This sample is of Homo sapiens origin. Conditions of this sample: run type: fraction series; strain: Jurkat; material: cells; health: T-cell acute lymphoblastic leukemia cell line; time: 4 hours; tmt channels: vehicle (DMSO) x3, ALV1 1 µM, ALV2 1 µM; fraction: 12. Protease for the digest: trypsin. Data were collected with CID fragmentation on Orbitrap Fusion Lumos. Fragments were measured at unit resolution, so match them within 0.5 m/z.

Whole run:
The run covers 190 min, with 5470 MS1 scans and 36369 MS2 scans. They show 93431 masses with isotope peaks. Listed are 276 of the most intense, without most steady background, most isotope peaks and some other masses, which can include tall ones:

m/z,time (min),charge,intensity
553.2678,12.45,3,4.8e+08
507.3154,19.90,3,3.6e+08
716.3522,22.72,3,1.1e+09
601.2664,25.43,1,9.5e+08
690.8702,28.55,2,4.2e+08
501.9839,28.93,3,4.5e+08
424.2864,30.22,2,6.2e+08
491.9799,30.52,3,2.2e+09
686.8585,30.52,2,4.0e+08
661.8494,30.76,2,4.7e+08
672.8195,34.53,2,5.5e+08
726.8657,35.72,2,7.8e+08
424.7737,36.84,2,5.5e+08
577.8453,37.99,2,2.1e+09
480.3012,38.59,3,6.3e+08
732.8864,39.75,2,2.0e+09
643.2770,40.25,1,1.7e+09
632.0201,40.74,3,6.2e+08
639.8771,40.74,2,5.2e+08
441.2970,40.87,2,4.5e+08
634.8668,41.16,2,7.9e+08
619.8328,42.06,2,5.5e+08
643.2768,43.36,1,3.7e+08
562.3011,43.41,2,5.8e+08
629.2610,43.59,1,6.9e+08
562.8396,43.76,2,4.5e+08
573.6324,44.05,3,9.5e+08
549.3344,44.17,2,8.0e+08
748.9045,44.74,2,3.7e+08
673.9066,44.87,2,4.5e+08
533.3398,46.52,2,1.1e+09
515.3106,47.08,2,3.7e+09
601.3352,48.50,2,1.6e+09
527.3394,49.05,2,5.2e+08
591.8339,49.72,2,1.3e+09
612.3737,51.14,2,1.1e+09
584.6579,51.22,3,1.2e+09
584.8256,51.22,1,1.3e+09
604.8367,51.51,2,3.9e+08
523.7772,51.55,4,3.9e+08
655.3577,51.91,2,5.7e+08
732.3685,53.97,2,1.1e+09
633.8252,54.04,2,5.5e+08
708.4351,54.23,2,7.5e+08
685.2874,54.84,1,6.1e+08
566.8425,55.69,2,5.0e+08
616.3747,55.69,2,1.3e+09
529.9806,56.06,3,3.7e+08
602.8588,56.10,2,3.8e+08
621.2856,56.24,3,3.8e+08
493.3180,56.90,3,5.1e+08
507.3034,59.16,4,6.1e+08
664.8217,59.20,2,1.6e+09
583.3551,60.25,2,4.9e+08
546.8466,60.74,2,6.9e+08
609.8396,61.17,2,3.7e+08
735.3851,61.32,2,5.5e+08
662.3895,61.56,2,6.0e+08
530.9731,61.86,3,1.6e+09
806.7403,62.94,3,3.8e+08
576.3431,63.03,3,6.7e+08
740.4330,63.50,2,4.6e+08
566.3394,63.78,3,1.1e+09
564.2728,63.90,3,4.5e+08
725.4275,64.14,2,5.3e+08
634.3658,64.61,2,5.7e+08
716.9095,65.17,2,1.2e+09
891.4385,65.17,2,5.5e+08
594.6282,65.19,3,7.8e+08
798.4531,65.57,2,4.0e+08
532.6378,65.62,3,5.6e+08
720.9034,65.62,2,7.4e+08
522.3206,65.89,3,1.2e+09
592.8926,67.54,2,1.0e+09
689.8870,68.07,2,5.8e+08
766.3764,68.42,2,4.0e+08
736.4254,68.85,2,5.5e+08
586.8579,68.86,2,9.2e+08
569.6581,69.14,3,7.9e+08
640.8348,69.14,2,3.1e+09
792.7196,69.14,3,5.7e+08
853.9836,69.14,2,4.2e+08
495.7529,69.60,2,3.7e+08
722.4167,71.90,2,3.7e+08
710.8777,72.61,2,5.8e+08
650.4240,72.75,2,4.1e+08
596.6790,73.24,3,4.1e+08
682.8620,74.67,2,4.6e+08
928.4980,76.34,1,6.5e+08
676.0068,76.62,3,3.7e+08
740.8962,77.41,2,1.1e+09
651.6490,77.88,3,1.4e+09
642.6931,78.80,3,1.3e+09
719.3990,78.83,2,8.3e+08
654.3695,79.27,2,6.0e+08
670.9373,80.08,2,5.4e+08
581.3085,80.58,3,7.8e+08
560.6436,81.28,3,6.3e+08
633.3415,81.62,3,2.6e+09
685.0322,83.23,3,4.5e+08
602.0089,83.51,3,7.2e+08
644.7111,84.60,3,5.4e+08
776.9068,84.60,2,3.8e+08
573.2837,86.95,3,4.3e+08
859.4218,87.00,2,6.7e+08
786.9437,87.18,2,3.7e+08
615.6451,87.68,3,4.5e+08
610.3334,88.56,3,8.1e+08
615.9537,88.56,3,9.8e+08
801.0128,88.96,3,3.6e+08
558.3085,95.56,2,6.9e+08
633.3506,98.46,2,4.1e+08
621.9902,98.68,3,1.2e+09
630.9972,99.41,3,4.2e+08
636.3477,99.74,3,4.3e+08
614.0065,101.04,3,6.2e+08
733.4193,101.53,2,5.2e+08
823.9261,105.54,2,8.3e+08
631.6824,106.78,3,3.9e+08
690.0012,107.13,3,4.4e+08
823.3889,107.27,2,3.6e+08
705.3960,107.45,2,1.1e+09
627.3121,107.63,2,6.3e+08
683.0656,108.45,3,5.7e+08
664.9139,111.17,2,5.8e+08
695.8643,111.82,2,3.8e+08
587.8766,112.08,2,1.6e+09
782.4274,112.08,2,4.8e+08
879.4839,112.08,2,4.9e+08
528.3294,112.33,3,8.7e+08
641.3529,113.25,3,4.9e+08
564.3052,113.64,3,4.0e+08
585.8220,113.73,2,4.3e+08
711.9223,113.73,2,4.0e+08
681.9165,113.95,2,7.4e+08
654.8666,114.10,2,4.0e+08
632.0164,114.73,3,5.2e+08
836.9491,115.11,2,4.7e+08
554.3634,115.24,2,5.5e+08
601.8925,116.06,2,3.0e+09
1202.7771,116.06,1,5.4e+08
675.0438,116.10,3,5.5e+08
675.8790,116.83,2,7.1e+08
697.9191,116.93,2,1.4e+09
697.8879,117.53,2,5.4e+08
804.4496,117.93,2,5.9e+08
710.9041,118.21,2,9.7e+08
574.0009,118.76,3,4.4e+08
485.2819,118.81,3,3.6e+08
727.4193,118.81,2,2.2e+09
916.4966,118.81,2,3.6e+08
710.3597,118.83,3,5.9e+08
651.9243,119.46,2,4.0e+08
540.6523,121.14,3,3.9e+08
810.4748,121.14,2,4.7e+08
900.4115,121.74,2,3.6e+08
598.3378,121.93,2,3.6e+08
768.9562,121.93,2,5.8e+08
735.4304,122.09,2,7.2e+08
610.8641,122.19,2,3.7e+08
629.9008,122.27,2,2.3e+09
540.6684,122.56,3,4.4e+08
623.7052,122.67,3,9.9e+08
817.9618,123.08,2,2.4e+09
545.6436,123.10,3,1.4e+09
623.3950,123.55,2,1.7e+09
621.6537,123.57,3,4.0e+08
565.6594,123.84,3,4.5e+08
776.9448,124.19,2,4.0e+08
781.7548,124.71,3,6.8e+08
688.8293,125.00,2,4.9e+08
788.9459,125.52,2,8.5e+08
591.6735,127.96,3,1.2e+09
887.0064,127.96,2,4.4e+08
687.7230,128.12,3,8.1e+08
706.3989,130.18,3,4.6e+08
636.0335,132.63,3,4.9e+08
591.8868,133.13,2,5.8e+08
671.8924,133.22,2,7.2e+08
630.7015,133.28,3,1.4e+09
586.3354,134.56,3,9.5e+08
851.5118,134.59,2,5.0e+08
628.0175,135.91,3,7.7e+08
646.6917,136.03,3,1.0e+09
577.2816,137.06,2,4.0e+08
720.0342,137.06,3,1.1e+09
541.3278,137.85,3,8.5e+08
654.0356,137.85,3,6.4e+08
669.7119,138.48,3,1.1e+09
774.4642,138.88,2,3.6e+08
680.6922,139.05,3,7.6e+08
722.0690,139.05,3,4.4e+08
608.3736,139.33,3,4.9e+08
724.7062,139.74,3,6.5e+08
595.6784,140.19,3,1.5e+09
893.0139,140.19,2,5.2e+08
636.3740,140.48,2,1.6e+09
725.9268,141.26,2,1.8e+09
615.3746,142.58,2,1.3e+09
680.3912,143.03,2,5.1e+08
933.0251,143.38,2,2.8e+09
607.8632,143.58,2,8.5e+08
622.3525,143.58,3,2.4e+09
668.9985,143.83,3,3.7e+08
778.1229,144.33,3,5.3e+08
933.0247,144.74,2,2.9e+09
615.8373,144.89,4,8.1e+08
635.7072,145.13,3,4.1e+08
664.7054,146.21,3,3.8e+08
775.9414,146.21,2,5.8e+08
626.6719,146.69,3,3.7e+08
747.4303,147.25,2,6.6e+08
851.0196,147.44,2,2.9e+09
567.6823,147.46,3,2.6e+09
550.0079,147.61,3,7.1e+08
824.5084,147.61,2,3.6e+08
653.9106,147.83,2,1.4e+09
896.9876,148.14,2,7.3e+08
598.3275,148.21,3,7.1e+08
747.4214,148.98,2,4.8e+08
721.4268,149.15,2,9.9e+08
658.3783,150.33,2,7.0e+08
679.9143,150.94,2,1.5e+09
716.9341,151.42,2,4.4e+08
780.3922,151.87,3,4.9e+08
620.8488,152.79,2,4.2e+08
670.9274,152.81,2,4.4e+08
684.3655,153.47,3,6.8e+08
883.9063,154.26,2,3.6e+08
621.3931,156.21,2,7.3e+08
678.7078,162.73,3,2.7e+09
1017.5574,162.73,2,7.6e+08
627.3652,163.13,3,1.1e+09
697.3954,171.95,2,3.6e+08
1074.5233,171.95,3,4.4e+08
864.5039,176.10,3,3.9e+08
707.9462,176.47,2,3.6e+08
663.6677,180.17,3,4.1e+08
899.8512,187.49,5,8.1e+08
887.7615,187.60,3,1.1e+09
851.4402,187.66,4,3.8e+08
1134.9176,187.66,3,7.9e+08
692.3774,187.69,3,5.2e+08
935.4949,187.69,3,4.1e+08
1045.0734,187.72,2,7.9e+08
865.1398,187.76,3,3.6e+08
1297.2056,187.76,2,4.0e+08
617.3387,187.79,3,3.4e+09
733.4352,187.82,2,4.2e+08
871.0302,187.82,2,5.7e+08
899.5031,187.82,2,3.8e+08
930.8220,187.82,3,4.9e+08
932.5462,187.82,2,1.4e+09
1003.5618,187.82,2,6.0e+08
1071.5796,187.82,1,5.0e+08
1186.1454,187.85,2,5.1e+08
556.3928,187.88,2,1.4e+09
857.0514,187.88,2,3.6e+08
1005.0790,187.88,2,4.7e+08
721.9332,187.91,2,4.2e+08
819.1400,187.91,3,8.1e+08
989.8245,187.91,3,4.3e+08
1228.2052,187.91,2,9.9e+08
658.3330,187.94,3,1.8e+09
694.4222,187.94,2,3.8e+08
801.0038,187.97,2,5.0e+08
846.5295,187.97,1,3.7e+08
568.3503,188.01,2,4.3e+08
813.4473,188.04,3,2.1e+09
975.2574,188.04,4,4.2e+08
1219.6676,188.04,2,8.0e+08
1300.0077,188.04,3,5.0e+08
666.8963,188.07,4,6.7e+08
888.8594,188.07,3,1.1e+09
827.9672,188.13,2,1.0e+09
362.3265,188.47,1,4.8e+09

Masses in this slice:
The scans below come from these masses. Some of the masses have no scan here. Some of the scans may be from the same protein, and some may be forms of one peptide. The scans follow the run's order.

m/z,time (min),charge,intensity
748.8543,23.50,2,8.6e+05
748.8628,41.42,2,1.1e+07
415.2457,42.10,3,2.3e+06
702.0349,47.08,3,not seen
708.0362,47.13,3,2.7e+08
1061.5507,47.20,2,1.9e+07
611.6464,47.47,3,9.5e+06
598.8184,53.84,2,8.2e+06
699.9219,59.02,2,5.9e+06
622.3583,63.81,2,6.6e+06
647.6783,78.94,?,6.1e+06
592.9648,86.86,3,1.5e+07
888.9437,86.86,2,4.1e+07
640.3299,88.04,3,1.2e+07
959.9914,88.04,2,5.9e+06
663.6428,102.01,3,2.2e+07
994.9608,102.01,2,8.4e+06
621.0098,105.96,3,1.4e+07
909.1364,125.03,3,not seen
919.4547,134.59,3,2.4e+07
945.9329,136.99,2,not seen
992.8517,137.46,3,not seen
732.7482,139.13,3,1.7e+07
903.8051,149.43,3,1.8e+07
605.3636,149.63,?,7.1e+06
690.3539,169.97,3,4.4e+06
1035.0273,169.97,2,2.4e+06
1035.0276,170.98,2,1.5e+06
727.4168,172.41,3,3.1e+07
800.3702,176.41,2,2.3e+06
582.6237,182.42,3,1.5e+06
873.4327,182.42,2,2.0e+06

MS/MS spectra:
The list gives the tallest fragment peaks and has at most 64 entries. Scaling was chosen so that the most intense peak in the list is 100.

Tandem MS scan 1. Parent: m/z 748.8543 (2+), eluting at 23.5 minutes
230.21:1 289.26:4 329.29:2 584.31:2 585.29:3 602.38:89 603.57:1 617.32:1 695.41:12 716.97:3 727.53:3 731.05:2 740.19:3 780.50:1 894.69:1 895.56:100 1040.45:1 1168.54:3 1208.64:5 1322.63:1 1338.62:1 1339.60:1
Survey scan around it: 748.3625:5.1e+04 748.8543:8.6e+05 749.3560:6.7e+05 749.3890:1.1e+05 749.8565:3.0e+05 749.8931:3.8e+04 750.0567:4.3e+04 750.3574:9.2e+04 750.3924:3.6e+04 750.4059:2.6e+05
Labelled peaks:
289.26  y(2)
329.29  b(1)
584.31  y(5)-H2O
585.29  y(5)-NH3
602.38  y(5)
603.57  y(5) iso1
740.19  precursor-H2O(2+)
780.50  b(4)
895.56  b(5)
1040.45  y(8)
1168.54  y(9)
1208.64  b(8)
1322.63  b(9)
Top candidate: (tmt)-VQC(cam)YDPSENR [99%]
From: Kelch-like protein 25 (KLHL25, Q9H0H3)

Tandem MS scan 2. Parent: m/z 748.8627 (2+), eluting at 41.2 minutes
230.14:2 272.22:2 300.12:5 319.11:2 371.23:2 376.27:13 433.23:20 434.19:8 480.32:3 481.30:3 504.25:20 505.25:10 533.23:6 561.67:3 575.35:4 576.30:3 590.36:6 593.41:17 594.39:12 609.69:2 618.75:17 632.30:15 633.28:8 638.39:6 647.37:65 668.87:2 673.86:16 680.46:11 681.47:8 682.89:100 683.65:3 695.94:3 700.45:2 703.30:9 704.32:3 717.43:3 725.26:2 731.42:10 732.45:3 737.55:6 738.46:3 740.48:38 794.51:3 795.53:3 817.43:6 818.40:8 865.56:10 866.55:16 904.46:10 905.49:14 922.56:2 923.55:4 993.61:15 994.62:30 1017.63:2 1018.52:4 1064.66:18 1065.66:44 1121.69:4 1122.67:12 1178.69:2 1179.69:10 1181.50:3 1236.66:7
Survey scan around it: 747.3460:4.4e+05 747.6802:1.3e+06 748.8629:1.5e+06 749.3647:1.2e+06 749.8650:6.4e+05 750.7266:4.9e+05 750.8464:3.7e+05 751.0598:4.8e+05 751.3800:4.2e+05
Labelled peaks:
319.11  y(4)
376.27  y(5)
433.23  y(6)
434.19  y(6) iso1
480.32  b(2)
504.25  y(7)
593.41  b(3)
632.30  y(9)
680.46  b(4)
703.30  y(10)
704.32  y(10) iso1
737.55  b(5)
738.46  b(5) iso1
794.51  b(6)
817.43  y(12)
865.56  b(7)
904.46  y(13)
922.56  b(8)
993.61  b(9)
1017.63  y(14)
1064.66  b(10)
1121.69  b(11)
1178.69  b(12)
Top candidate: (tmt)-SYLSGGAGAAGGGGAD [99%]
From: Transcriptional repressor protein YY1 (YY1, P25490)

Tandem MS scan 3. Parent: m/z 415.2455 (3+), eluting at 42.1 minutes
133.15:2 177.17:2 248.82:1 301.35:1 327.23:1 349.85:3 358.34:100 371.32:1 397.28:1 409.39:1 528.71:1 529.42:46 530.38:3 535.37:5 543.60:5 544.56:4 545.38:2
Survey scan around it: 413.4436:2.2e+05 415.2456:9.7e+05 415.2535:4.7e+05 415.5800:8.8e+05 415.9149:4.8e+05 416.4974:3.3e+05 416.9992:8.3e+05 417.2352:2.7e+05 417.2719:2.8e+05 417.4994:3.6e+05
Labelled peaks: no assignments
Top candidate: unknown

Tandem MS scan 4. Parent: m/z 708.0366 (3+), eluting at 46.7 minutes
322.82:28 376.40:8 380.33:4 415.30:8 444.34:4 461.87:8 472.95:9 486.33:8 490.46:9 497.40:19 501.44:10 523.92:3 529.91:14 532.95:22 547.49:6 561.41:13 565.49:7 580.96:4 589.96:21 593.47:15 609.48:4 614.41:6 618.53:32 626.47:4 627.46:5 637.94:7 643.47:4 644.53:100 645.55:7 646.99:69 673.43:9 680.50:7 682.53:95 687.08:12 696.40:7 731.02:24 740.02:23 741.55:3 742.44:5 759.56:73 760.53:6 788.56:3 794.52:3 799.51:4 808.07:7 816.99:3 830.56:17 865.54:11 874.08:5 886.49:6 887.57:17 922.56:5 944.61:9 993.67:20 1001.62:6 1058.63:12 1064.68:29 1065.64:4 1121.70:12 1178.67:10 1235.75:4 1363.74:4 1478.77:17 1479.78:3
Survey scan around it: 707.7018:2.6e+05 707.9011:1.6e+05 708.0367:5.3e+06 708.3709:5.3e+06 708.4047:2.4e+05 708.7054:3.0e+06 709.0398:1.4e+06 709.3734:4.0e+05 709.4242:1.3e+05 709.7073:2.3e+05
Against scan 2, the neutral mass is about 625.38 Da heavier. Shared peaks include scan 2's b(4), b(6), b(7), b(8), b(9), b(10), b(11) and b(12). Shifted by that mass: that scan's y(4) to 944.61 (y(8) here), y(5) to 1001.62 (y(9) here), y(6) to 1058.63 (y(10) here).
Labelled peaks:
322.82  y(4)(2+)
376.40  y(1)
380.33  y(5)(2+)
444.34  y(7)(2+)
461.87  b(8)(2+)
472.95  y(8)(2+)
490.46  y(2)
497.40  b(9)(2+)
501.44  y(9)(2+)
523.92  b(10)-H2O(2+)
529.91  y(10)(2+)
532.95  b(10)(2+)
547.49  y(3)
561.41  b(11)(2+)
580.96  b(12)-H2O(2+)
589.96  b(12)(2+)
593.47  b(3)
609.48  b(13)-H2O(2+)
618.53  b(13)(2+)
626.47  y(4)-H2O
627.46  y(4)-NH3
637.94  b(14)-H2O(2+)
644.53  y(4)
645.55  y(4) iso1
646.99  b(14)(2+)
673.43  b(15)-H2O(2+)
680.50  b(4)
682.53  b(15)(2+)
731.02  b(16)-H2O(2+)
740.02  b(16)(2+)
741.55  y(5)-H2O
742.44  y(5)-NH3
759.56  y(5)
760.53  y(5) iso1
788.56  b(17)(2+)
794.52  b(6)
808.07  b(18)-H2O(2+)
816.99  b(18)(2+)
830.56  y(6)
865.54  b(7)
874.08  b(19)(2+)
887.57  y(7)
922.56  b(8)
944.61  y(8)
993.67  b(9)
1001.62  y(9)
1058.63  y(10)
1064.68  b(10)
1065.64  b(10) iso1
1121.70  b(11)
1178.67  b(12)
1235.75  b(13)
1363.74  b(15)
1478.77  b(16)
1479.78  b(16) iso1
Top candidate: (tmt)-SYLSGGAGAAGGGGADPGNK(tmt) [99%]
From: Transcriptional repressor protein YY1 (YY1, P25490)

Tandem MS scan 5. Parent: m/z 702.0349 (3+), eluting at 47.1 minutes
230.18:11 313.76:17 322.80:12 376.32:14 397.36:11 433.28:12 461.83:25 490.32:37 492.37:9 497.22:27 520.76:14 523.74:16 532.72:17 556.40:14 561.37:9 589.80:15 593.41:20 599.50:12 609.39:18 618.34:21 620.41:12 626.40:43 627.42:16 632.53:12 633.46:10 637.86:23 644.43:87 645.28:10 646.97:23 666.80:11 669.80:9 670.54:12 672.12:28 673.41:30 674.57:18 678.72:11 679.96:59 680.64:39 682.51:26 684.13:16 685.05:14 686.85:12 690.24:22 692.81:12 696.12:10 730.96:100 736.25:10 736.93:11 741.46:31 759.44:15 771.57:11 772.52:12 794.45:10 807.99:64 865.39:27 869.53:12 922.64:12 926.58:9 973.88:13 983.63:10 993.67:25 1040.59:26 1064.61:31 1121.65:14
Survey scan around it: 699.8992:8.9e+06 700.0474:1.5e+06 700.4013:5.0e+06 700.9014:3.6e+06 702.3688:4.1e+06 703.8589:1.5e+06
Relative to scan 4, the neutral mass is about 18.01 Da lighter. Shared peaks include that scan's b(11), b(11)(2+), b(12)(2+), b(13)(2+), b(15)(2+), y(1), y(2) and y(4). Moved by the same mass, divided by the ion's charge: scan 4's b(16)(2+) to 730.96, b(18)(2+) to 807.99, y(5) to 741.46, y(7) to 869.53, y(8) to 926.58.
Labelled peaks:
376.32  y(1)
490.32  y(2)
492.37  y(9)(2+)
520.76  y(10)(2+)
556.40  y(11)(2+)
561.37  b(11)(2+)
589.80  b(12)(2+)
593.41  b(3)
609.39  b(13)-H2O(2+)
618.34  b(13)(2+)
620.41  y(13)(2+)
626.40  y(4)-H2O
637.86  b(14)-H2O(2+)
644.43  y(4)
645.28  y(4) iso1
646.97  b(14)(2+) or y(14)-H2O(2+)
673.41  b(15)-H2O(2+)
682.51  b(15)(2+)
696.12  precursor-H2O(3+)
730.96  b(16)(2+)
741.46  y(5)
794.45  b(6)
807.99  b(18)(2+)
865.39  b(7) or b(19)(2+)
869.53  y(7)
922.64  b(8)
926.58  y(8)
983.63  y(9)
993.67  b(9)
1040.59  y(10)
1064.61  b(10)
1121.65  b(11)
Top candidate: (tmt)-SYLSGGAGAAGGGGAD(-h2o)PGNK(tmt) [70%]
From: Transcriptional repressor protein YY1 (YY1, P25490), if the peptide is right

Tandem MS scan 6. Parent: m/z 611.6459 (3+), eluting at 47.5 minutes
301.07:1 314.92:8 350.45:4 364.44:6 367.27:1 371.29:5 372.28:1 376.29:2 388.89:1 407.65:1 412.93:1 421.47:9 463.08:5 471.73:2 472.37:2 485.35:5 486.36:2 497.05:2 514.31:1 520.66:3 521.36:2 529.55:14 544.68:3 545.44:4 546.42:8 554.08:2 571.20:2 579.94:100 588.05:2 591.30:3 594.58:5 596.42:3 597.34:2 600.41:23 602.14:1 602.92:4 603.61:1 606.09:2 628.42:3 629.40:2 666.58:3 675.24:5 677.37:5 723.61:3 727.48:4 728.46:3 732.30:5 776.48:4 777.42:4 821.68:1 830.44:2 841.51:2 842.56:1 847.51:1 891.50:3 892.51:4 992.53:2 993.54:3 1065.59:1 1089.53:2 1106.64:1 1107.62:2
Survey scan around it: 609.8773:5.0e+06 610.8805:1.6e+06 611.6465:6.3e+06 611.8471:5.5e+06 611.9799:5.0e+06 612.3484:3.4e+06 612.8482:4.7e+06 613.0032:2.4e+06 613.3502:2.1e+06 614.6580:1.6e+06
Labelled peaks:
314.92  b(3)(2+)
364.44  b(4)(2+)
371.29  y(3)
372.28  y(3) iso1
421.47  b(5)(2+)
471.73  b(6)(2+)
485.35  y(4)
529.55  b(7)(2+)
596.42  y(5)-NH3
600.41  a(3)
628.42  b(3)
727.48  b(4)
776.48  y(6)
891.50  y(7)
992.53  y(8)
Top candidate: (tmt)-HFNVNTDYQNPVR [99%]
From: Tudor domain-containing protein 3 (TDRD3, Q9H7E2)

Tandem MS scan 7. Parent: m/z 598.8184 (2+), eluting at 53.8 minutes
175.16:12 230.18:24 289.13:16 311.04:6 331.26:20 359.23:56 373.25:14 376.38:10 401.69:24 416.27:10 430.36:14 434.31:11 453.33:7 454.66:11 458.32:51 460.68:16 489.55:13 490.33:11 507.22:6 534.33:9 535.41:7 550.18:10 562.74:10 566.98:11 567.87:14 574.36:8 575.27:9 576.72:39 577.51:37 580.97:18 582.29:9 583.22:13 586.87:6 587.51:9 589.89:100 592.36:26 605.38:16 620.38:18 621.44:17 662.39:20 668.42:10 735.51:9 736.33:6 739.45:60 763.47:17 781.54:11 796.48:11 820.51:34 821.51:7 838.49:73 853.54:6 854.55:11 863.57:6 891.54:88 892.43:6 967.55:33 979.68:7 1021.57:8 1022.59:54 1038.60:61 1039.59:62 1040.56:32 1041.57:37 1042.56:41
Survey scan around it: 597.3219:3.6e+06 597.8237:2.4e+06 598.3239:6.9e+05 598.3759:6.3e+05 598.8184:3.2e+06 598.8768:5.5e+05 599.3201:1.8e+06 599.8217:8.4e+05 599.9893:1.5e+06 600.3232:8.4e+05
Labelled peaks:
175.16  y(1)
289.13  y(2)-NH3
331.26  a(1)
359.23  b(1)
416.27  y(4)-H2O
430.36  a(2)
434.31  y(4)
458.32  b(2)
574.36  y(6)-H2O
589.89  precursor-H2O(2+)
592.36  y(6)
605.38  b(3)
662.39  b(4)
735.51  a(5)
739.45  y(7)
763.47  b(5)
820.51  b(6)
838.49  y(8)
863.57  a(7)
891.54  b(7)
892.43  b(7) iso1
1022.59  b(8)
Top candidate: (tmt)-EVFGTGAMR [99%]
From: GTPase IMAP family member 5 (GIMAP5, Q96F15)

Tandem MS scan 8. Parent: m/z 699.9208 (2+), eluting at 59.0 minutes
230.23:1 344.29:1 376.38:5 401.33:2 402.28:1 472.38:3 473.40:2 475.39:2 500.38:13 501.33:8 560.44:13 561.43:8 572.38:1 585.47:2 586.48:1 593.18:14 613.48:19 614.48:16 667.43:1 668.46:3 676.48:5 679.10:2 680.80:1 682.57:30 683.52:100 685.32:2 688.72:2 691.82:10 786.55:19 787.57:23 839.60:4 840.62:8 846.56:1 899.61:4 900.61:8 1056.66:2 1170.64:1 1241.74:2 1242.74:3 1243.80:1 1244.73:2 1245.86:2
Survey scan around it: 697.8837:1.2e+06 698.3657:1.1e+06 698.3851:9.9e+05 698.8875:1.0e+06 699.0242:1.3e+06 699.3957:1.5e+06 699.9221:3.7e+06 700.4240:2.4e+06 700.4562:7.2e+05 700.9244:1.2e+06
Labelled peaks:
344.29  b(1)
376.38  y(1)
401.33  b(2)
472.38  a(3)
500.38  b(3)
560.44  y(3)
613.48  b(4)
682.57  a(5)
691.82  precursor-NH3(2+)
786.55  y(5)
839.60  b(6)
899.61  y(6)
Top candidate: (tmt)-NGVIPEPSK(tmt) [99%]
From: Zinc finger CCHC domain-containing protein 7 (ZCCHC7, Q8N3Z6)

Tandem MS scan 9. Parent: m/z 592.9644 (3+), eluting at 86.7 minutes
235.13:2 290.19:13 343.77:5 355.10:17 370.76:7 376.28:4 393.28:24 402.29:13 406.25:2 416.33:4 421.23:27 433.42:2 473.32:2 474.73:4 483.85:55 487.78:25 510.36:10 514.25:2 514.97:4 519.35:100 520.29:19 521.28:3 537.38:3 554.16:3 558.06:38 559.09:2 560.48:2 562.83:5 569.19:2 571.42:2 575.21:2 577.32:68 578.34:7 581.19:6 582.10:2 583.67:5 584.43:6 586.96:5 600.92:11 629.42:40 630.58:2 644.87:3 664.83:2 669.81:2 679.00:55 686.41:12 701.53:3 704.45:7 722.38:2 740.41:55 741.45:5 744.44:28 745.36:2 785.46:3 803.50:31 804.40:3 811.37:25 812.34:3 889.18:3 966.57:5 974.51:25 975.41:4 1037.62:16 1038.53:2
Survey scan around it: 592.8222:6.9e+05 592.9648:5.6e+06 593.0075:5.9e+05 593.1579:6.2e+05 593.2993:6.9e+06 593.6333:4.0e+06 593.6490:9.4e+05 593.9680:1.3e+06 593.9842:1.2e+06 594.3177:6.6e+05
Labelled peaks:
290.19  y(2)
370.76  y(6)(2+)
393.28  b(7)-H2O(2+)
402.29  b(7)(2+)
406.25  y(7)(2+)
416.33  b(2)
421.23  y(3)
473.32  b(3)
483.85  b(8)(2+)
487.78  y(8)(2+)
510.36  b(9)-H2O(2+)
519.35  b(9)(2+)
520.29  y(4)
521.28  y(4) iso1
537.38  y(9)(2+)
560.48  b(4)
577.32  y(5)
578.34  y(5) iso1
629.42  b(11)(2+)
679.00  b(12)(2+)
686.41  b(6)-H2O
704.45  b(6)
740.41  y(6)
741.45  y(6) iso1
744.44  b(13)(2+)
785.46  b(7)-H2O
803.50  b(7)
804.40  b(7) iso1
811.37  y(7)
812.34  y(7) iso1
966.57  b(8)
974.51  y(8)
975.41  y(8) iso1
1037.62  b(9)
1038.53  b(9) iso1
Top candidate: (tmt)-SVGSGSVYAYGVMDR [99%]
From: Proteasome subunit beta type-5 (PSMB5, P28074)

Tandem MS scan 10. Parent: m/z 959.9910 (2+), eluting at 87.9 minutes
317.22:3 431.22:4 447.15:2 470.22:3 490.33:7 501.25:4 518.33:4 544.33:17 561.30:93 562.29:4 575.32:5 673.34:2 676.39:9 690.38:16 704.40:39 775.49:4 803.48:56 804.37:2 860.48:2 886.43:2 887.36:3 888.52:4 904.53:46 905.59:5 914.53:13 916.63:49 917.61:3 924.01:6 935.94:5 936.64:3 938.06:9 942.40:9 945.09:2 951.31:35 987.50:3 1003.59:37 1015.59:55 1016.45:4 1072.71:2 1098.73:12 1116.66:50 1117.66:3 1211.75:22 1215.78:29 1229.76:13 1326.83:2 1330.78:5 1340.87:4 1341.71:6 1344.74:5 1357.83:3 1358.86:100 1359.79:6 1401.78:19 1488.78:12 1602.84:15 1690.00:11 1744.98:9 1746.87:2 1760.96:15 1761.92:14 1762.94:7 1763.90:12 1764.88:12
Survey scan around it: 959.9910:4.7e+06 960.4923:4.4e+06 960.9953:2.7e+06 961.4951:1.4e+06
Labelled peaks:
317.22  b(1)
431.22  b(2)
447.15  y(3)-NH3
490.33  a(3)
501.25  b(3)-NH3
518.33  b(3)
544.33  y(4)-NH3
561.30  y(4)
562.29  y(4) iso1
575.32  b(4)
673.34  y(5)-NH3
676.39  a(5)
690.38  y(5)
704.40  b(5)
775.49  a(6)
803.48  y(6) or b(6)
886.43  y(7)-H2O
888.52  a(7)
904.53  y(7)
905.59  y(7) iso1
916.63  b(7)
917.61  b(7) iso1
951.31  precursor-H2O(2+)
1003.59  y(8)
1015.59  b(8)
1016.45  b(8) iso1
1098.73  b(9)-H2O or y(9)-H2O
1116.66  y(9)
1117.66  y(9) iso1
1211.75  b(10)-H2O
1215.78  y(10)
1229.76  b(10)
1326.83  y(11)-H2O
1330.78  a(11)
1340.87  b(11)-H2O
1341.71  b(11)-NH3
1344.74  y(11)
1358.86  b(11)
1359.79  b(11) iso1
1401.78  y(12)
1488.78  y(13)
1602.84  y(14)
1744.98  b(14)
Top candidate: (tmt)-SNSGEVIVTLEPC(cam)ER [99%]
From: Kinesin-like protein KIF1B (KIF1B, O60333)

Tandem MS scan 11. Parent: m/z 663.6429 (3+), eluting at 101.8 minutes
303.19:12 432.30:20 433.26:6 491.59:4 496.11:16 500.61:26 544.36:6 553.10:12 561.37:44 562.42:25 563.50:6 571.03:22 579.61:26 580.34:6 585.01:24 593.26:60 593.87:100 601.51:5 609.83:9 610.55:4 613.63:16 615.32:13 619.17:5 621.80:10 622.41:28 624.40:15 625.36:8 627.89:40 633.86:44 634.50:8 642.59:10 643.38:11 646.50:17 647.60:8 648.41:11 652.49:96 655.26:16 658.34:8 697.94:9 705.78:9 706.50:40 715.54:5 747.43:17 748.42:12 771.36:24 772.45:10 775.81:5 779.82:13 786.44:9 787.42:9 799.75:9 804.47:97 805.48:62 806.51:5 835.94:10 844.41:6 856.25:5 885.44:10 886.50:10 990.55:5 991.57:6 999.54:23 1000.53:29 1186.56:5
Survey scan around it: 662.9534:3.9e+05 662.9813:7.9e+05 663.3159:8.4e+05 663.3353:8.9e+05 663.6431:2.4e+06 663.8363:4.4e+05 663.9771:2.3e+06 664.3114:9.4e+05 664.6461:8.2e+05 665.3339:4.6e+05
Labelled peaks:
303.19  y(2)
432.30  y(3)
433.26  y(3) iso1
496.11  y(8)(2+)
553.10  y(9)(2+)
561.37  y(4)
593.26  b(7)(2+)
609.83  y(10)(2+)
621.80  b(8)(2+)
624.40  b(3)
625.36  b(3) iso1
643.38  y(5)-NH3
747.43  y(6)
771.36  b(4)
772.45  b(4) iso1
786.44  y(7)-H2O
787.42  y(7)-NH3
804.47  y(7)
805.48  y(7) iso1
885.44  b(5)
990.55  y(8)
999.54  b(6)
Top candidate: (tmt)-YC(cam)AFNNWGSVEEQR [99%]
From: GTPase IMAP family member 5 (GIMAP5, Q96F15)

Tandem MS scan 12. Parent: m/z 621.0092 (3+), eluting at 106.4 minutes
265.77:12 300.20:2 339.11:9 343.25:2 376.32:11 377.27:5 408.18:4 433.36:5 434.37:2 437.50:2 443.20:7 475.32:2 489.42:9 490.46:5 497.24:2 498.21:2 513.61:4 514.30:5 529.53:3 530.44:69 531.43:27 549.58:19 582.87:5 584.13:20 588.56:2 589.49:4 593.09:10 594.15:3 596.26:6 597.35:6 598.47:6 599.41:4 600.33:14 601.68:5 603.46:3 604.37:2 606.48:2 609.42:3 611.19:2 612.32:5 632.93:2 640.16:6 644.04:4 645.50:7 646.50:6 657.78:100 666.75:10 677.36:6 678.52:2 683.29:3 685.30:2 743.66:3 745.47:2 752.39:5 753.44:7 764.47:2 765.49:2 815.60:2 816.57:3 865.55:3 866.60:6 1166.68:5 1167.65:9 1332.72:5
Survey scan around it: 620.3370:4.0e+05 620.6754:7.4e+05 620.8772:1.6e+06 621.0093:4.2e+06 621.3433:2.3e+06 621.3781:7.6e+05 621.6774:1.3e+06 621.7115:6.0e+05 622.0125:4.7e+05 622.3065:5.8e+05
Labelled peaks:
265.77  y(3)(2+)
376.32  y(1)
433.36  y(2)
434.37  y(2) iso1
530.44  y(3)
531.43  y(3) iso1
549.58  b(9)(2+)
584.13  y(9)(2+) or b(10)-H2O(2+)
593.09  b(10)(2+)
598.47  b(4)
657.78  b(11)-H2O(2+)
666.75  b(11)(2+)
743.66  b(13)(2+)
Top candidate: (tmt)-LPSAPSDEASFPGK(tmt) [99%]
From: FHF complex subunit HOOK-interacting protein 2B (FHIP2B, Q86V87)

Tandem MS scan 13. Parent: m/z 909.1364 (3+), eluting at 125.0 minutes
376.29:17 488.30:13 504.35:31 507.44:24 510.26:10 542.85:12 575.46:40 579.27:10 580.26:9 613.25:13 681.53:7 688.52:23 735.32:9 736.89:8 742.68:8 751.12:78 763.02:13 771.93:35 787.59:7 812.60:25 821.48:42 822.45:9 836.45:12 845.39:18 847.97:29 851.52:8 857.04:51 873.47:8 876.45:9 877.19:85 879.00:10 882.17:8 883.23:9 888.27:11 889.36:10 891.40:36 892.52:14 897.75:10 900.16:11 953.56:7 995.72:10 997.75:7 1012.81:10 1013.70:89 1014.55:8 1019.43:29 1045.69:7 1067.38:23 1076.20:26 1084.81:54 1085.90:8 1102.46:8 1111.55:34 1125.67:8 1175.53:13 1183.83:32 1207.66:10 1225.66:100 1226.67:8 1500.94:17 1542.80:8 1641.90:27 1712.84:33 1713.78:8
Labelled peaks:
376.29  y(1)
504.35  y(2)
507.44  y(7)(2+)
542.85  y(8)(2+)
575.46  y(3)
681.53  b(12)-H2O(2+)
688.52  y(4)
735.32  b(5)
751.12  y(12)(2+)
763.02  b(13)-H2O(2+)
771.93  b(13)(2+)
787.59  y(5)
812.60  b(14)-H2O(2+)
821.48  b(14)(2+)
836.45  b(6)
847.97  b(15)-H2O(2+)
857.04  b(15)(2+)
995.72  y(7)-H2O
1013.70  y(7)
1014.55  y(7) iso1
1019.43  b(18)(2+)
1076.20  b(19)(2+)
1084.81  y(8)
1085.90  y(8) iso1
1102.46  b(20)-H2O(2+)
1111.55  b(20)(2+)
1175.53  b(21)(2+)
1183.83  y(9)
1207.66  b(10)-H2O
1225.66  b(10)
1226.67  b(10) iso1
1500.94  y(12)
1542.80  b(13)
1641.90  b(14)
1712.84  b(15)
1713.78  b(15) iso1
Top candidate: (tmt)-GDVM(ox)STAC(cam)GTPGYVAPEVLAQK(tmt) [99%]
From: Isoform 2 of Calcium/calmodulin-dependent protein kinase type 1D (CAMK1D, Q8IU85-2) (or a close relative)

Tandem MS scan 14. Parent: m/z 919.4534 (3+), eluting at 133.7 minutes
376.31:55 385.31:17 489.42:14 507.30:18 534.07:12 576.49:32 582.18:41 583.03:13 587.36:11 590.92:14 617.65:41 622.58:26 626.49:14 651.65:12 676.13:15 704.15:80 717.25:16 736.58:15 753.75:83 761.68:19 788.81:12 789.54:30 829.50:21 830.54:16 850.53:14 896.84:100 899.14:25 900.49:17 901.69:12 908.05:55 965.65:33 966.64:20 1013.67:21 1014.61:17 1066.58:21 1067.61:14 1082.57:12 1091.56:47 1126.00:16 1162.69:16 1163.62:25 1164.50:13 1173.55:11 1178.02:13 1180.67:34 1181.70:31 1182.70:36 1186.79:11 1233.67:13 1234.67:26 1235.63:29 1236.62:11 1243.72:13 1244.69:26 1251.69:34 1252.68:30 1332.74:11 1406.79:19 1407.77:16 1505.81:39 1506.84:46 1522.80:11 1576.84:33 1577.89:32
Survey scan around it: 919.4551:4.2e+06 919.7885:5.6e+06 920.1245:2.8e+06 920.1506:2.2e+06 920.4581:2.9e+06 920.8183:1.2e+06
Labelled peaks:
376.31  y(1)
489.42  y(2)
534.07  y(7)(2+)
576.49  y(3)
587.36  b(3)
590.92  y(8)(2+)
622.58  b(10)(2+)
626.49  y(9)(2+) or b(4)-H2O
676.13  y(10)(2+)
704.15  b(11)(2+)
736.58  y(4)
753.75  b(12)(2+)
788.81  b(13)(2+)
829.50  b(6)
850.53  y(5)
896.84  b(15)(2+)
900.49  b(7)
965.65  y(6)
966.64  y(6) iso1
1013.67  b(8)
1066.58  y(7)
1067.61  y(7) iso1
1162.69  y(8)-H2O
1163.62  y(8)-NH3
1164.50  y(8)-NH3 iso1
1180.67  y(8)
1181.70  y(8) iso1
1233.67  y(9)-H2O
1234.67  y(9)-NH3
1243.72  b(10)
1251.69  y(9)
1252.68  y(9) iso1
1332.74  y(10)-H2O
1406.79  b(11)
1407.77  b(11) iso1
1505.81  b(12)
1576.84  b(13)
1577.89  b(13) iso1
Top candidate: (tmt)-EDLGGQALDDYVANTDNC(cam)SLK(tmt) [99%]
From: GTPase IMAP family member 5 (GIMAP5, Q96F15)

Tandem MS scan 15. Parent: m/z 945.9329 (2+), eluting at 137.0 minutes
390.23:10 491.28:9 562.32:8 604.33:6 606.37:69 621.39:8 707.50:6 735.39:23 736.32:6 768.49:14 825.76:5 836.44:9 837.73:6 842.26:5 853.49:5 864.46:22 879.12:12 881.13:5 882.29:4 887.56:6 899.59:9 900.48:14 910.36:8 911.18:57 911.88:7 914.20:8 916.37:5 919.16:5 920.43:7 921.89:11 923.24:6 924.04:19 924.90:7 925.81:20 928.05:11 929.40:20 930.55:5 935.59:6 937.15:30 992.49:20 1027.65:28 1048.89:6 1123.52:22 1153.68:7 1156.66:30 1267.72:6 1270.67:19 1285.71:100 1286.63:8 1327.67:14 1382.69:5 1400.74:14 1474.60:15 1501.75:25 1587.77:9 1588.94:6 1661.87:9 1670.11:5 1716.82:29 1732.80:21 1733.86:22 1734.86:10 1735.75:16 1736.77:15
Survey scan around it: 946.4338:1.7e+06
Labelled peaks:
390.23  b(1)
491.28  b(2)
604.33  y(5)-NH3
606.37  b(3)
621.39  y(5)
707.50  a(4)
735.39  b(4)
736.32  b(4) iso1
768.49  y(6)
836.44  a(5)
864.46  b(5)
899.59  y(7)
937.15  precursor-H2O(2+)
992.49  b(6)
1027.65  y(8)
1123.52  b(7)
1156.66  y(9)
1267.72  y(10)-H2O
1270.67  b(8)
1285.71  y(10)
1286.63  y(10) iso1
1327.67  b(9)
1382.69  y(11)-H2O
1400.74  y(11)
1474.60  b(10)
1501.75  y(12)
1587.77  b(11)
1588.94  b(11) iso1
1716.82  b(12)
Top candidate: (tmt)-C(cam)TDEEQMFGFIER [99%]
From: FAST kinase domain-containing protein 1, mitochondrial (FASTKD1, Q53R41)

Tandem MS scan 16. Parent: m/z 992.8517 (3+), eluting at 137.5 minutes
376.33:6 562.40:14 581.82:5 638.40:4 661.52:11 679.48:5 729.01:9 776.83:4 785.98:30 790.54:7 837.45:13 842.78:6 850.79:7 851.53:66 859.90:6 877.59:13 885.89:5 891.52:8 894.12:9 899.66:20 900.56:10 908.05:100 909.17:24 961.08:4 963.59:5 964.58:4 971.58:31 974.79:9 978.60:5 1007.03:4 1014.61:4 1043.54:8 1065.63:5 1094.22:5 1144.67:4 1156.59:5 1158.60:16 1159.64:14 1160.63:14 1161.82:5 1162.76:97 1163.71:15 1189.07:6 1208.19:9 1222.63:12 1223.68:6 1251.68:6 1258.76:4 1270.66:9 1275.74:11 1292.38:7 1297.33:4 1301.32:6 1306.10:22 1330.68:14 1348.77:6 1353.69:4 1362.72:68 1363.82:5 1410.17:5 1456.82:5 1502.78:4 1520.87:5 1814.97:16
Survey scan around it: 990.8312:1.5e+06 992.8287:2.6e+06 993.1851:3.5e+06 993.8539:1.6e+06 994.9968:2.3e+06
Labelled peaks:
376.33  y(1)
562.40  y(3)
581.82  y(9)(2+)
638.40  y(10)(2+)
661.52  y(4)
679.48  b(9)(2+)
729.01  b(10)(2+)
785.98  b(11)(2+)
790.54  y(5)
851.53  b(12)(2+)
891.52  y(6)
908.05  b(13)(2+)
978.60  y(7)
1043.54  b(16)(2+)
1065.63  y(8)
1094.22  b(17)(2+)
1144.67  y(9)-H2O
1156.59  b(7)
1158.60  b(18)(2+)
1162.76  y(9)
1163.71  y(9) iso1
1208.19  b(19)(2+)
1222.63  y(20)-H2O(2+)
1251.68  b(20)(2+)
1258.76  y(10)-NH3
1270.66  b(8)
1275.74  y(10)
1292.38  b(21)-H2O(2+)
1301.32  b(21)(2+)
1456.82  b(10)
1520.87  y(12)
1814.97  b(13)
Top candidate: (tmt)-RETYTFENSVNMLPSSTEVSVK(tmt) [99%]
From: Centromere protein C (CENPC, Q03188)

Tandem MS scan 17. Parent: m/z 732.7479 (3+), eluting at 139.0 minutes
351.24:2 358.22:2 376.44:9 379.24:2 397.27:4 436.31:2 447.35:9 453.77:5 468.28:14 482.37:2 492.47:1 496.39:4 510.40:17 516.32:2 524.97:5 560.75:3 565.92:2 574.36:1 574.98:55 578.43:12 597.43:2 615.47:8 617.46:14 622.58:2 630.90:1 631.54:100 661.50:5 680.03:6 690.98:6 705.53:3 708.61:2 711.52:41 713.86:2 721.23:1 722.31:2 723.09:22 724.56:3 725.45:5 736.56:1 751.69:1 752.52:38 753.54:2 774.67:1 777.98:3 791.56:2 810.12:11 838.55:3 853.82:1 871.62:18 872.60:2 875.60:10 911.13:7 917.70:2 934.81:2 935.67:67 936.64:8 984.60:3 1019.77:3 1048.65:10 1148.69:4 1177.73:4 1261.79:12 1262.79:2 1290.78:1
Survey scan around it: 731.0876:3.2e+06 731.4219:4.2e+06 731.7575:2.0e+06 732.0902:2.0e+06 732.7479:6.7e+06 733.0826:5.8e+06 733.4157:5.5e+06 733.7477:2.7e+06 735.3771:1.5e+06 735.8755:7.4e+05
Labelled peaks:
376.44  y(1)
397.27  b(2)-H2O
447.35  y(2)
453.77  b(7)(2+)
468.28  y(6)(2+)
510.40  b(8)(2+)
516.32  b(3)
524.97  y(7)(2+)
574.98  b(9)(2+)
578.43  y(3)
615.47  b(4)
622.58  b(10)-H2O(2+)
631.54  b(10)(2+)
680.03  b(11)(2+)
723.09  y(11)(2+)
724.56  a(5)
725.45  y(4)
752.52  b(5)
753.54  b(5) iso1
810.12  b(13)(2+)
838.55  y(5)
875.60  b(14)(2+)
911.13  b(15)(2+)
935.67  y(6)
936.64  y(6) iso1
1019.77  b(8)
1048.65  y(7)
1148.69  b(9)
1177.73  y(8)
1261.79  b(10)
1262.79  b(10) iso1
1290.78  y(9)
Top candidate: (tmt)-NATVHPGLELPLM(ox)MAK(tmt) [98%]
From: Phosphoribosyl pyrophosphate synthase-associated protein 1 (PRPSAP1, Q14558)

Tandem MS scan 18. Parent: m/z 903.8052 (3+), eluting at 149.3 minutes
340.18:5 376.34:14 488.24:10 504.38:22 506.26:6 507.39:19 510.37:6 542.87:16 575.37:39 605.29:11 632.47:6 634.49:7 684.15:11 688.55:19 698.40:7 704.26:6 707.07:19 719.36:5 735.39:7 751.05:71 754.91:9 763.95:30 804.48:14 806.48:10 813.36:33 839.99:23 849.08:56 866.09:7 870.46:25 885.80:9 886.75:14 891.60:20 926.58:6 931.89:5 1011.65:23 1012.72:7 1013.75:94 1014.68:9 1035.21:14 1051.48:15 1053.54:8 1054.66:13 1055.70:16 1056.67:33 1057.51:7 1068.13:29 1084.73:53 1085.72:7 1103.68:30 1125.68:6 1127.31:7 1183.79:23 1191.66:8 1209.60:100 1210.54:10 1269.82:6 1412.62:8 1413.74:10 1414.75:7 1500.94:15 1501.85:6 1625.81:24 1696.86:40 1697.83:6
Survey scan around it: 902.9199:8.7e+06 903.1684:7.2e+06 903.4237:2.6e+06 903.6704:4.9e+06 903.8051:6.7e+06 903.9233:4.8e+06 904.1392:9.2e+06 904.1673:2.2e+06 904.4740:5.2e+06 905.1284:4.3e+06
Compared with scan 13, the neutral mass is about 15.99 Da lighter. The peaks in common include scan 13's y(4), y(7), y(7)(2+), y(8), y(8)(2+), y(9), y(12) and y(12)(2+). Moved by the same mass, divided by the ion's charge: that scan's b(5) to 719.36, b(10) to 1209.60, b(13)(2+) to 763.95, b(14) to 1625.81, b(14)(2+) to 813.36.
Labelled peaks:
376.34  y(1)
504.38  y(2)
507.39  y(7)(2+)
542.87  y(8)(2+)
575.37  y(3)
605.29  b(10)(2+)
632.47  b(4)
688.55  y(4)
719.36  b(5)
751.05  y(12)(2+)
754.91  b(13)-H2O(2+)
763.95  b(13)(2+)
804.48  b(14)-H2O(2+)
813.36  b(14)(2+)
839.99  b(15)-H2O(2+)
849.08  b(15)(2+)
891.60  b(7)
1011.65  b(18)(2+)
1013.75  y(7)
1014.68  y(7) iso1
1051.48  b(8)
1068.13  b(19)(2+)
1084.73  y(8)
1085.72  y(8) iso1
1103.68  b(20)(2+)
1183.79  y(9)
1191.66  b(10)-H2O
1209.60  b(10)
1210.54  b(10) iso1
1500.94  y(12)
1501.85  y(12) iso1
1625.81  b(14)
1696.86  b(15)
1697.83  b(15) iso1
Top candidate: (tmt)-GDVMSTAC(cam)GTPGYVAPEVLAQK(tmt) [99%]
From: Isoform 2 of Calcium/calmodulin-dependent protein kinase type 1D (CAMK1D, Q8IU85-2) (or a close relative)

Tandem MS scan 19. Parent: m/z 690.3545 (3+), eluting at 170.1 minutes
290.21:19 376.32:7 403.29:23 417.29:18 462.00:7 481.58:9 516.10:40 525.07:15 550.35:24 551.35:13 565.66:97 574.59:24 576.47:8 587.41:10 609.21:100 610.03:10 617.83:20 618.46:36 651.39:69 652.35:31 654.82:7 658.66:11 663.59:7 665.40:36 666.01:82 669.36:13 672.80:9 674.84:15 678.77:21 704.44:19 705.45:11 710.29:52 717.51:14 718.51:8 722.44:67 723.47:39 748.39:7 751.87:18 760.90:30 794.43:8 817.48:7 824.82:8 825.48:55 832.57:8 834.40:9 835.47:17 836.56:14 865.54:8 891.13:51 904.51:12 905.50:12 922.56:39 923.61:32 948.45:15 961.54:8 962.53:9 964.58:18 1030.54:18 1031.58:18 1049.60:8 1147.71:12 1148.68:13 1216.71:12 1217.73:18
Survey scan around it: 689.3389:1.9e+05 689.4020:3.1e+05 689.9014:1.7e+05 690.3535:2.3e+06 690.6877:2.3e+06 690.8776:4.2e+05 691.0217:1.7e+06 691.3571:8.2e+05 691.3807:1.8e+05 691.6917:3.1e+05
Labelled peaks:
290.21  y(2)
403.29  y(3)
462.00  y(8)(2+)
550.35  y(4)
565.66  b(8)-H2O(2+)
574.59  b(8)(2+)
576.47  a(3)
617.83  b(9)(2+)
651.39  y(5)
652.35  y(5) iso1
665.40  b(10)-H2O(2+)
704.44  y(6)-H2O
705.45  y(6)-H2O iso1
710.29  b(11)(2+)
717.51  b(4)
718.51  b(4) iso1
722.44  y(6)
723.47  y(6) iso1
760.90  b(12)(2+)
817.48  y(7)-H2O
832.57  b(5)
835.47  y(7)
904.51  y(8)-H2O
922.56  y(8)
961.54  b(6)
1030.54  b(7)-H2O
1147.71  b(8)
1216.71  b(9)-H2O
Top candidate: (tmt)-LC(cam)TLDESVSLATM(ox)IDR [99%]
From: NIF3-like protein 1 (NIF3L1, Q9GZT8)

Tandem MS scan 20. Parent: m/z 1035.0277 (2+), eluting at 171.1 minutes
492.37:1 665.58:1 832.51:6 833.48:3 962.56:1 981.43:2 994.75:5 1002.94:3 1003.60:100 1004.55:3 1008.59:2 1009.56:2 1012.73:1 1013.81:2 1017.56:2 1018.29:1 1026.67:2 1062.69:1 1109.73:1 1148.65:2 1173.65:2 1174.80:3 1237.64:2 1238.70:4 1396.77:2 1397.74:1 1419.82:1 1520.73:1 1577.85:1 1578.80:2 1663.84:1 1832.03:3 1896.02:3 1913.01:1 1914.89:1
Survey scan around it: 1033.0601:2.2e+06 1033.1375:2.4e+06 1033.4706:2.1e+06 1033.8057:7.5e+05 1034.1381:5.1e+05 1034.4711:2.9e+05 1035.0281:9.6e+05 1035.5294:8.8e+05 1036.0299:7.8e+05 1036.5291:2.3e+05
Labelled peaks:
832.51  b(5)
833.48  b(5) iso1
1003.60  y(9)-H2O
Top candidate: (tmt)-LC(cam)TLDESVSLATM(ox)IDR [60%]
From: NIF3-like protein 1 (NIF3L1, Q9GZT8), if the peptide is right

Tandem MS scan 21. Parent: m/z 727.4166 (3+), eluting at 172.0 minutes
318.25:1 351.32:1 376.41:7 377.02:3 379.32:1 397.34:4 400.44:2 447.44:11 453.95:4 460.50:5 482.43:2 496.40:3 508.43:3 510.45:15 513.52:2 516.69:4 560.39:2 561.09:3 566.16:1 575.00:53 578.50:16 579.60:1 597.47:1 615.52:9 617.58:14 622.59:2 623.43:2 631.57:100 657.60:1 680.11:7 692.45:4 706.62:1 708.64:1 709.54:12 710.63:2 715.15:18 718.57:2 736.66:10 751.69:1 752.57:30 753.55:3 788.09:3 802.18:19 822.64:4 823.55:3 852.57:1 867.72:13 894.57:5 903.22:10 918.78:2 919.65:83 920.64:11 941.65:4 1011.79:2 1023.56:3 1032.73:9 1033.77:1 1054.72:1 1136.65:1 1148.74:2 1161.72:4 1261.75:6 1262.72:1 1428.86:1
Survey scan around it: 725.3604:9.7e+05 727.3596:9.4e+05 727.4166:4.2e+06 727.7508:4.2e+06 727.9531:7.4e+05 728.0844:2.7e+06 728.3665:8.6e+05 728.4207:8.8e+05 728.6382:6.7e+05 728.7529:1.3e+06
Compared with scan 17, this peptide measures about 15.99 Da lighter. Recurring here: that scan's b(9), b(9)(2+), b(10), b(10)(2+), b(11)(2+), y(1), y(2) and y(3). Moved by the same mass, divided by the ion's charge: that scan's b(13)(2+) to 802.18, b(14)(2+) to 867.72, b(15)(2+) to 903.22, y(4) to 709.54, y(5) to 822.64.
Labelled peaks:
376.41  y(1)
377.02  b(5)(2+)
397.34  b(2)-H2O
447.44  y(2)
453.95  b(7)(2+)
460.50  y(6)(2+)
510.45  b(8)(2+)
575.00  b(9)(2+)
578.50  y(3)
579.60  y(3) iso1
615.52  b(4)
631.57  b(10)(2+)
680.11  b(11)(2+)
692.45  y(4)-NH3
709.54  y(4)
710.63  y(4) iso1
715.15  y(11)(2+)
736.66  b(12)(2+)
752.57  b(5)
753.55  b(5) iso1
802.18  b(13)(2+)
822.64  y(5)
867.72  b(14)(2+)
903.22  b(15)(2+)
919.65  y(6)
920.64  y(6) iso1
1032.73  y(7)
1033.77  y(7) iso1
1148.74  b(9)
1161.72  y(8)
1261.75  b(10)
1262.72  b(10) iso1
Top candidate: (tmt)-NATVHPGLELPLMMAK(tmt) [99%]
From: Phosphoribosyl pyrophosphate synthase-associated protein 1 (PRPSAP1, Q14558)

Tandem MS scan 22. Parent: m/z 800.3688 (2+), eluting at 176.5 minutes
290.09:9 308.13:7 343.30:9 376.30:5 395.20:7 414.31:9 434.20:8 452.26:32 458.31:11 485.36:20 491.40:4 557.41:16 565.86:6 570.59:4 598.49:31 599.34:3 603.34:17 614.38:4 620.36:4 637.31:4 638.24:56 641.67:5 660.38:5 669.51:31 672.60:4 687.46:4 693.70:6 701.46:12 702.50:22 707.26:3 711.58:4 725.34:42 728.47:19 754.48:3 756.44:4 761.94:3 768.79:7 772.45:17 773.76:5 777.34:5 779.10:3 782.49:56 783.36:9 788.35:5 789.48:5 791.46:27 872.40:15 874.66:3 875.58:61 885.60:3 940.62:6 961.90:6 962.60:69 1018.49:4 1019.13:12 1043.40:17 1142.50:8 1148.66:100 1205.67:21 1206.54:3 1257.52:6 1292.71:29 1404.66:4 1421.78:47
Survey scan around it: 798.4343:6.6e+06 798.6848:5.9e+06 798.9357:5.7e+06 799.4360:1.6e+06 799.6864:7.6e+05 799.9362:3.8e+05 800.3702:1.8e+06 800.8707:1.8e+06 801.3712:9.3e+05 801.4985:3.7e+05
Labelled peaks:
290.09  y(2)-H2O
308.13  y(2)
343.30  b(1)
395.20  y(3)
434.20  y(4)-H2O
452.26  y(4)
458.31  b(2)
557.41  b(3)
614.38  b(4)
620.36  y(5)-H2O
638.24  y(5)
707.26  y(6)-H2O
711.58  b(5)-NH3
725.34  y(6)
728.47  b(5)
791.46  precursor-H2O(2+)
872.40  y(7)
875.58  b(6)
962.60  b(7)
1043.40  y(9)
1142.50  y(10)
1148.66  b(8)
1205.67  b(9)
1206.54  b(9) iso1
1257.52  y(11)
1292.71  b(10)
1404.66  b(11)-NH3
1421.78  b(11)
Top candidate: (tmt)-LDVGNFSWGSEC(cam) [99%]
From: Small ribosomal subunit protein eS8 (RPS8, P62241)

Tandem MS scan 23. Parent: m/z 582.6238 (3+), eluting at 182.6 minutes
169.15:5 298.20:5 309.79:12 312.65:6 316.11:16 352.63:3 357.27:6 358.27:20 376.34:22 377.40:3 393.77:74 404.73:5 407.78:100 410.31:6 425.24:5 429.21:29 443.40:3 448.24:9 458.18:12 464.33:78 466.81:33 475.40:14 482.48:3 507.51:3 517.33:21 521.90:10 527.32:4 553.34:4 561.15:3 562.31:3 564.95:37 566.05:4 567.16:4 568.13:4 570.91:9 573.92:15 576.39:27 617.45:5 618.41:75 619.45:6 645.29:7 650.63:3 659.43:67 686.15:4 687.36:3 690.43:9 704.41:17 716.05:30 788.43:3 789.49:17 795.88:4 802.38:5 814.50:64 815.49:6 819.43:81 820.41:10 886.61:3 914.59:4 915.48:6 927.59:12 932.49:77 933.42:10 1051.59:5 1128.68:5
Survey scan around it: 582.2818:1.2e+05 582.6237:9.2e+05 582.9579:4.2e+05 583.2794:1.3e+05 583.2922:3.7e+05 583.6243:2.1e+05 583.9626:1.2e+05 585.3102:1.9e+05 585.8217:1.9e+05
Labelled peaks:
298.20  y(2)-H2O
309.79  b(3)(2+)
316.11  y(2)
358.27  b(4)(2+)
407.78  b(5)(2+)
410.31  y(6)(2+)
429.21  y(3)
464.33  b(6)(2+)
466.81  y(7)(2+)
521.90  b(7)(2+)
564.95  y(9)(2+)
576.39  y(4)
618.41  b(3)
619.45  b(3) iso1
659.43  b(9)(2+)
704.41  y(5)
716.05  b(10)(2+)
795.88  b(11)(2+)
802.38  y(6)-NH3
814.50  b(5)
815.49  b(5) iso1
819.43  y(6)
820.41  y(6) iso1
915.48  y(7)-NH3
927.59  b(6)
932.49  y(7)
933.42  y(7) iso1
1128.68  y(9)
Top candidate: (tmt)-EVC(cam)PVLDQFLC(cam)H [99%]
From: Serine/threonine-protein phosphatase 4 regulatory subunit 2 (PPP4R2, Q9NY27)

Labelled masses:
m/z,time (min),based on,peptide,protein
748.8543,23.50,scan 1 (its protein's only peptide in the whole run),(tmt)-VQC(cam)YDPSENR,KLHL25 (rests on one peptide)
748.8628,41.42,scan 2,(tmt)-SYLSGGAGAAGGGGAD,YY1
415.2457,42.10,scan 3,unlabelled,-
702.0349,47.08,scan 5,(tmt)-SYLSGGAGAAGGGGAD(-h2o)PGNK(tmt) (uncertain),"YY1, if the peptide is right"
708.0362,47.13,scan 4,(tmt)-SYLSGGAGAAGGGGADPGNK(tmt),YY1
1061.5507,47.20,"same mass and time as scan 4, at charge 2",(tmt)-SYLSGGAGAAGGGGADPGNK(tmt),YY1
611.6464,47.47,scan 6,(tmt)-HFNVNTDYQNPVR,TDRD3
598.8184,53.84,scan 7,(tmt)-EVFGTGAMR,GIMAP5
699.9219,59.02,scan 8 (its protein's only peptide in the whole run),(tmt)-NGVIPEPSK(tmt),ZCCHC7 (rests on one peptide)
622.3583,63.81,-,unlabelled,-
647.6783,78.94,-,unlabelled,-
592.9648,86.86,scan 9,(tmt)-SVGSGSVYAYGVMDR,PSMB5
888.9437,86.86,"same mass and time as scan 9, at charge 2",(tmt)-SVGSGSVYAYGVMDR,PSMB5
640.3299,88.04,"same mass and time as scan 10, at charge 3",(tmt)-SNSGEVIVTLEPC(cam)ER,KIF1B
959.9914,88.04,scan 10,(tmt)-SNSGEVIVTLEPC(cam)ER,KIF1B
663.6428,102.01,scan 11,(tmt)-YC(cam)AFNNWGSVEEQR,GIMAP5
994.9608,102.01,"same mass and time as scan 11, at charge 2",(tmt)-YC(cam)AFNNWGSVEEQR,GIMAP5
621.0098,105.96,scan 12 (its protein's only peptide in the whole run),(tmt)-LPSAPSDEASFPGK(tmt),FHIP2B (rests on one peptide)
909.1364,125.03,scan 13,(tmt)-GDVM(ox)STAC(cam)GTPGYVAPEVLAQK(tmt),CAMK1D (or a close relative)
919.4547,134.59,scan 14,(tmt)-EDLGGQALDDYVANTDNC(cam)SLK(tmt),GIMAP5
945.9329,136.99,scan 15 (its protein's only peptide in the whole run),(tmt)-C(cam)TDEEQMFGFIER,FASTKD1 (rests on one peptide)
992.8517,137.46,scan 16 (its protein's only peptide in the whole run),(tmt)-RETYTFENSVNMLPSSTEVSVK(tmt),CENPC (rests on one peptide)
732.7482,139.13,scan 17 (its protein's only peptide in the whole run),(tmt)-NATVHPGLELPLM(ox)MAK(tmt),PRPSAP1 (rests on one peptide)
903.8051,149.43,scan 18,(tmt)-GDVMSTAC(cam)GTPGYVAPEVLAQK(tmt),CAMK1D (or a close relative)
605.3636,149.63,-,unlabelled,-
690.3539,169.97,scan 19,(tmt)-LC(cam)TLDESVSLATM(ox)IDR,NIF3L1
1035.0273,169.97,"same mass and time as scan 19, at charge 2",(tmt)-LC(cam)TLDESVSLATM(ox)IDR,NIF3L1
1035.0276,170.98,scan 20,(tmt)-LC(cam)TLDESVSLATM(ox)IDR (uncertain),"NIF3L1, if the peptide is right"
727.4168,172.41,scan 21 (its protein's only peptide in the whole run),(tmt)-NATVHPGLELPLMMAK(tmt),PRPSAP1 (rests on one peptide)
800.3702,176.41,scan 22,(tmt)-LDVGNFSWGSEC(cam),RPS8
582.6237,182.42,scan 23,(tmt)-EVC(cam)PVLDQFLC(cam)H,PPP4R2
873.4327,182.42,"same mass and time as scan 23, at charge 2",(tmt)-EVC(cam)PVLDQFLC(cam)H,PPP4R2

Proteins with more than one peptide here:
- Scans 2 and 4: 2 peptides of Transcriptional repressor protein YY1 (YY1, P25490). These scans cover residues 184-203 of its 414 residues. Scan 5 may belong here too.
- Scans 7, 11 and 14: 3 peptides of GTPase IMAP family member 5 (GIMAP5, Q96F15). These scans cover residues 136-144, 154-174 and 184-197 of its 307 residues.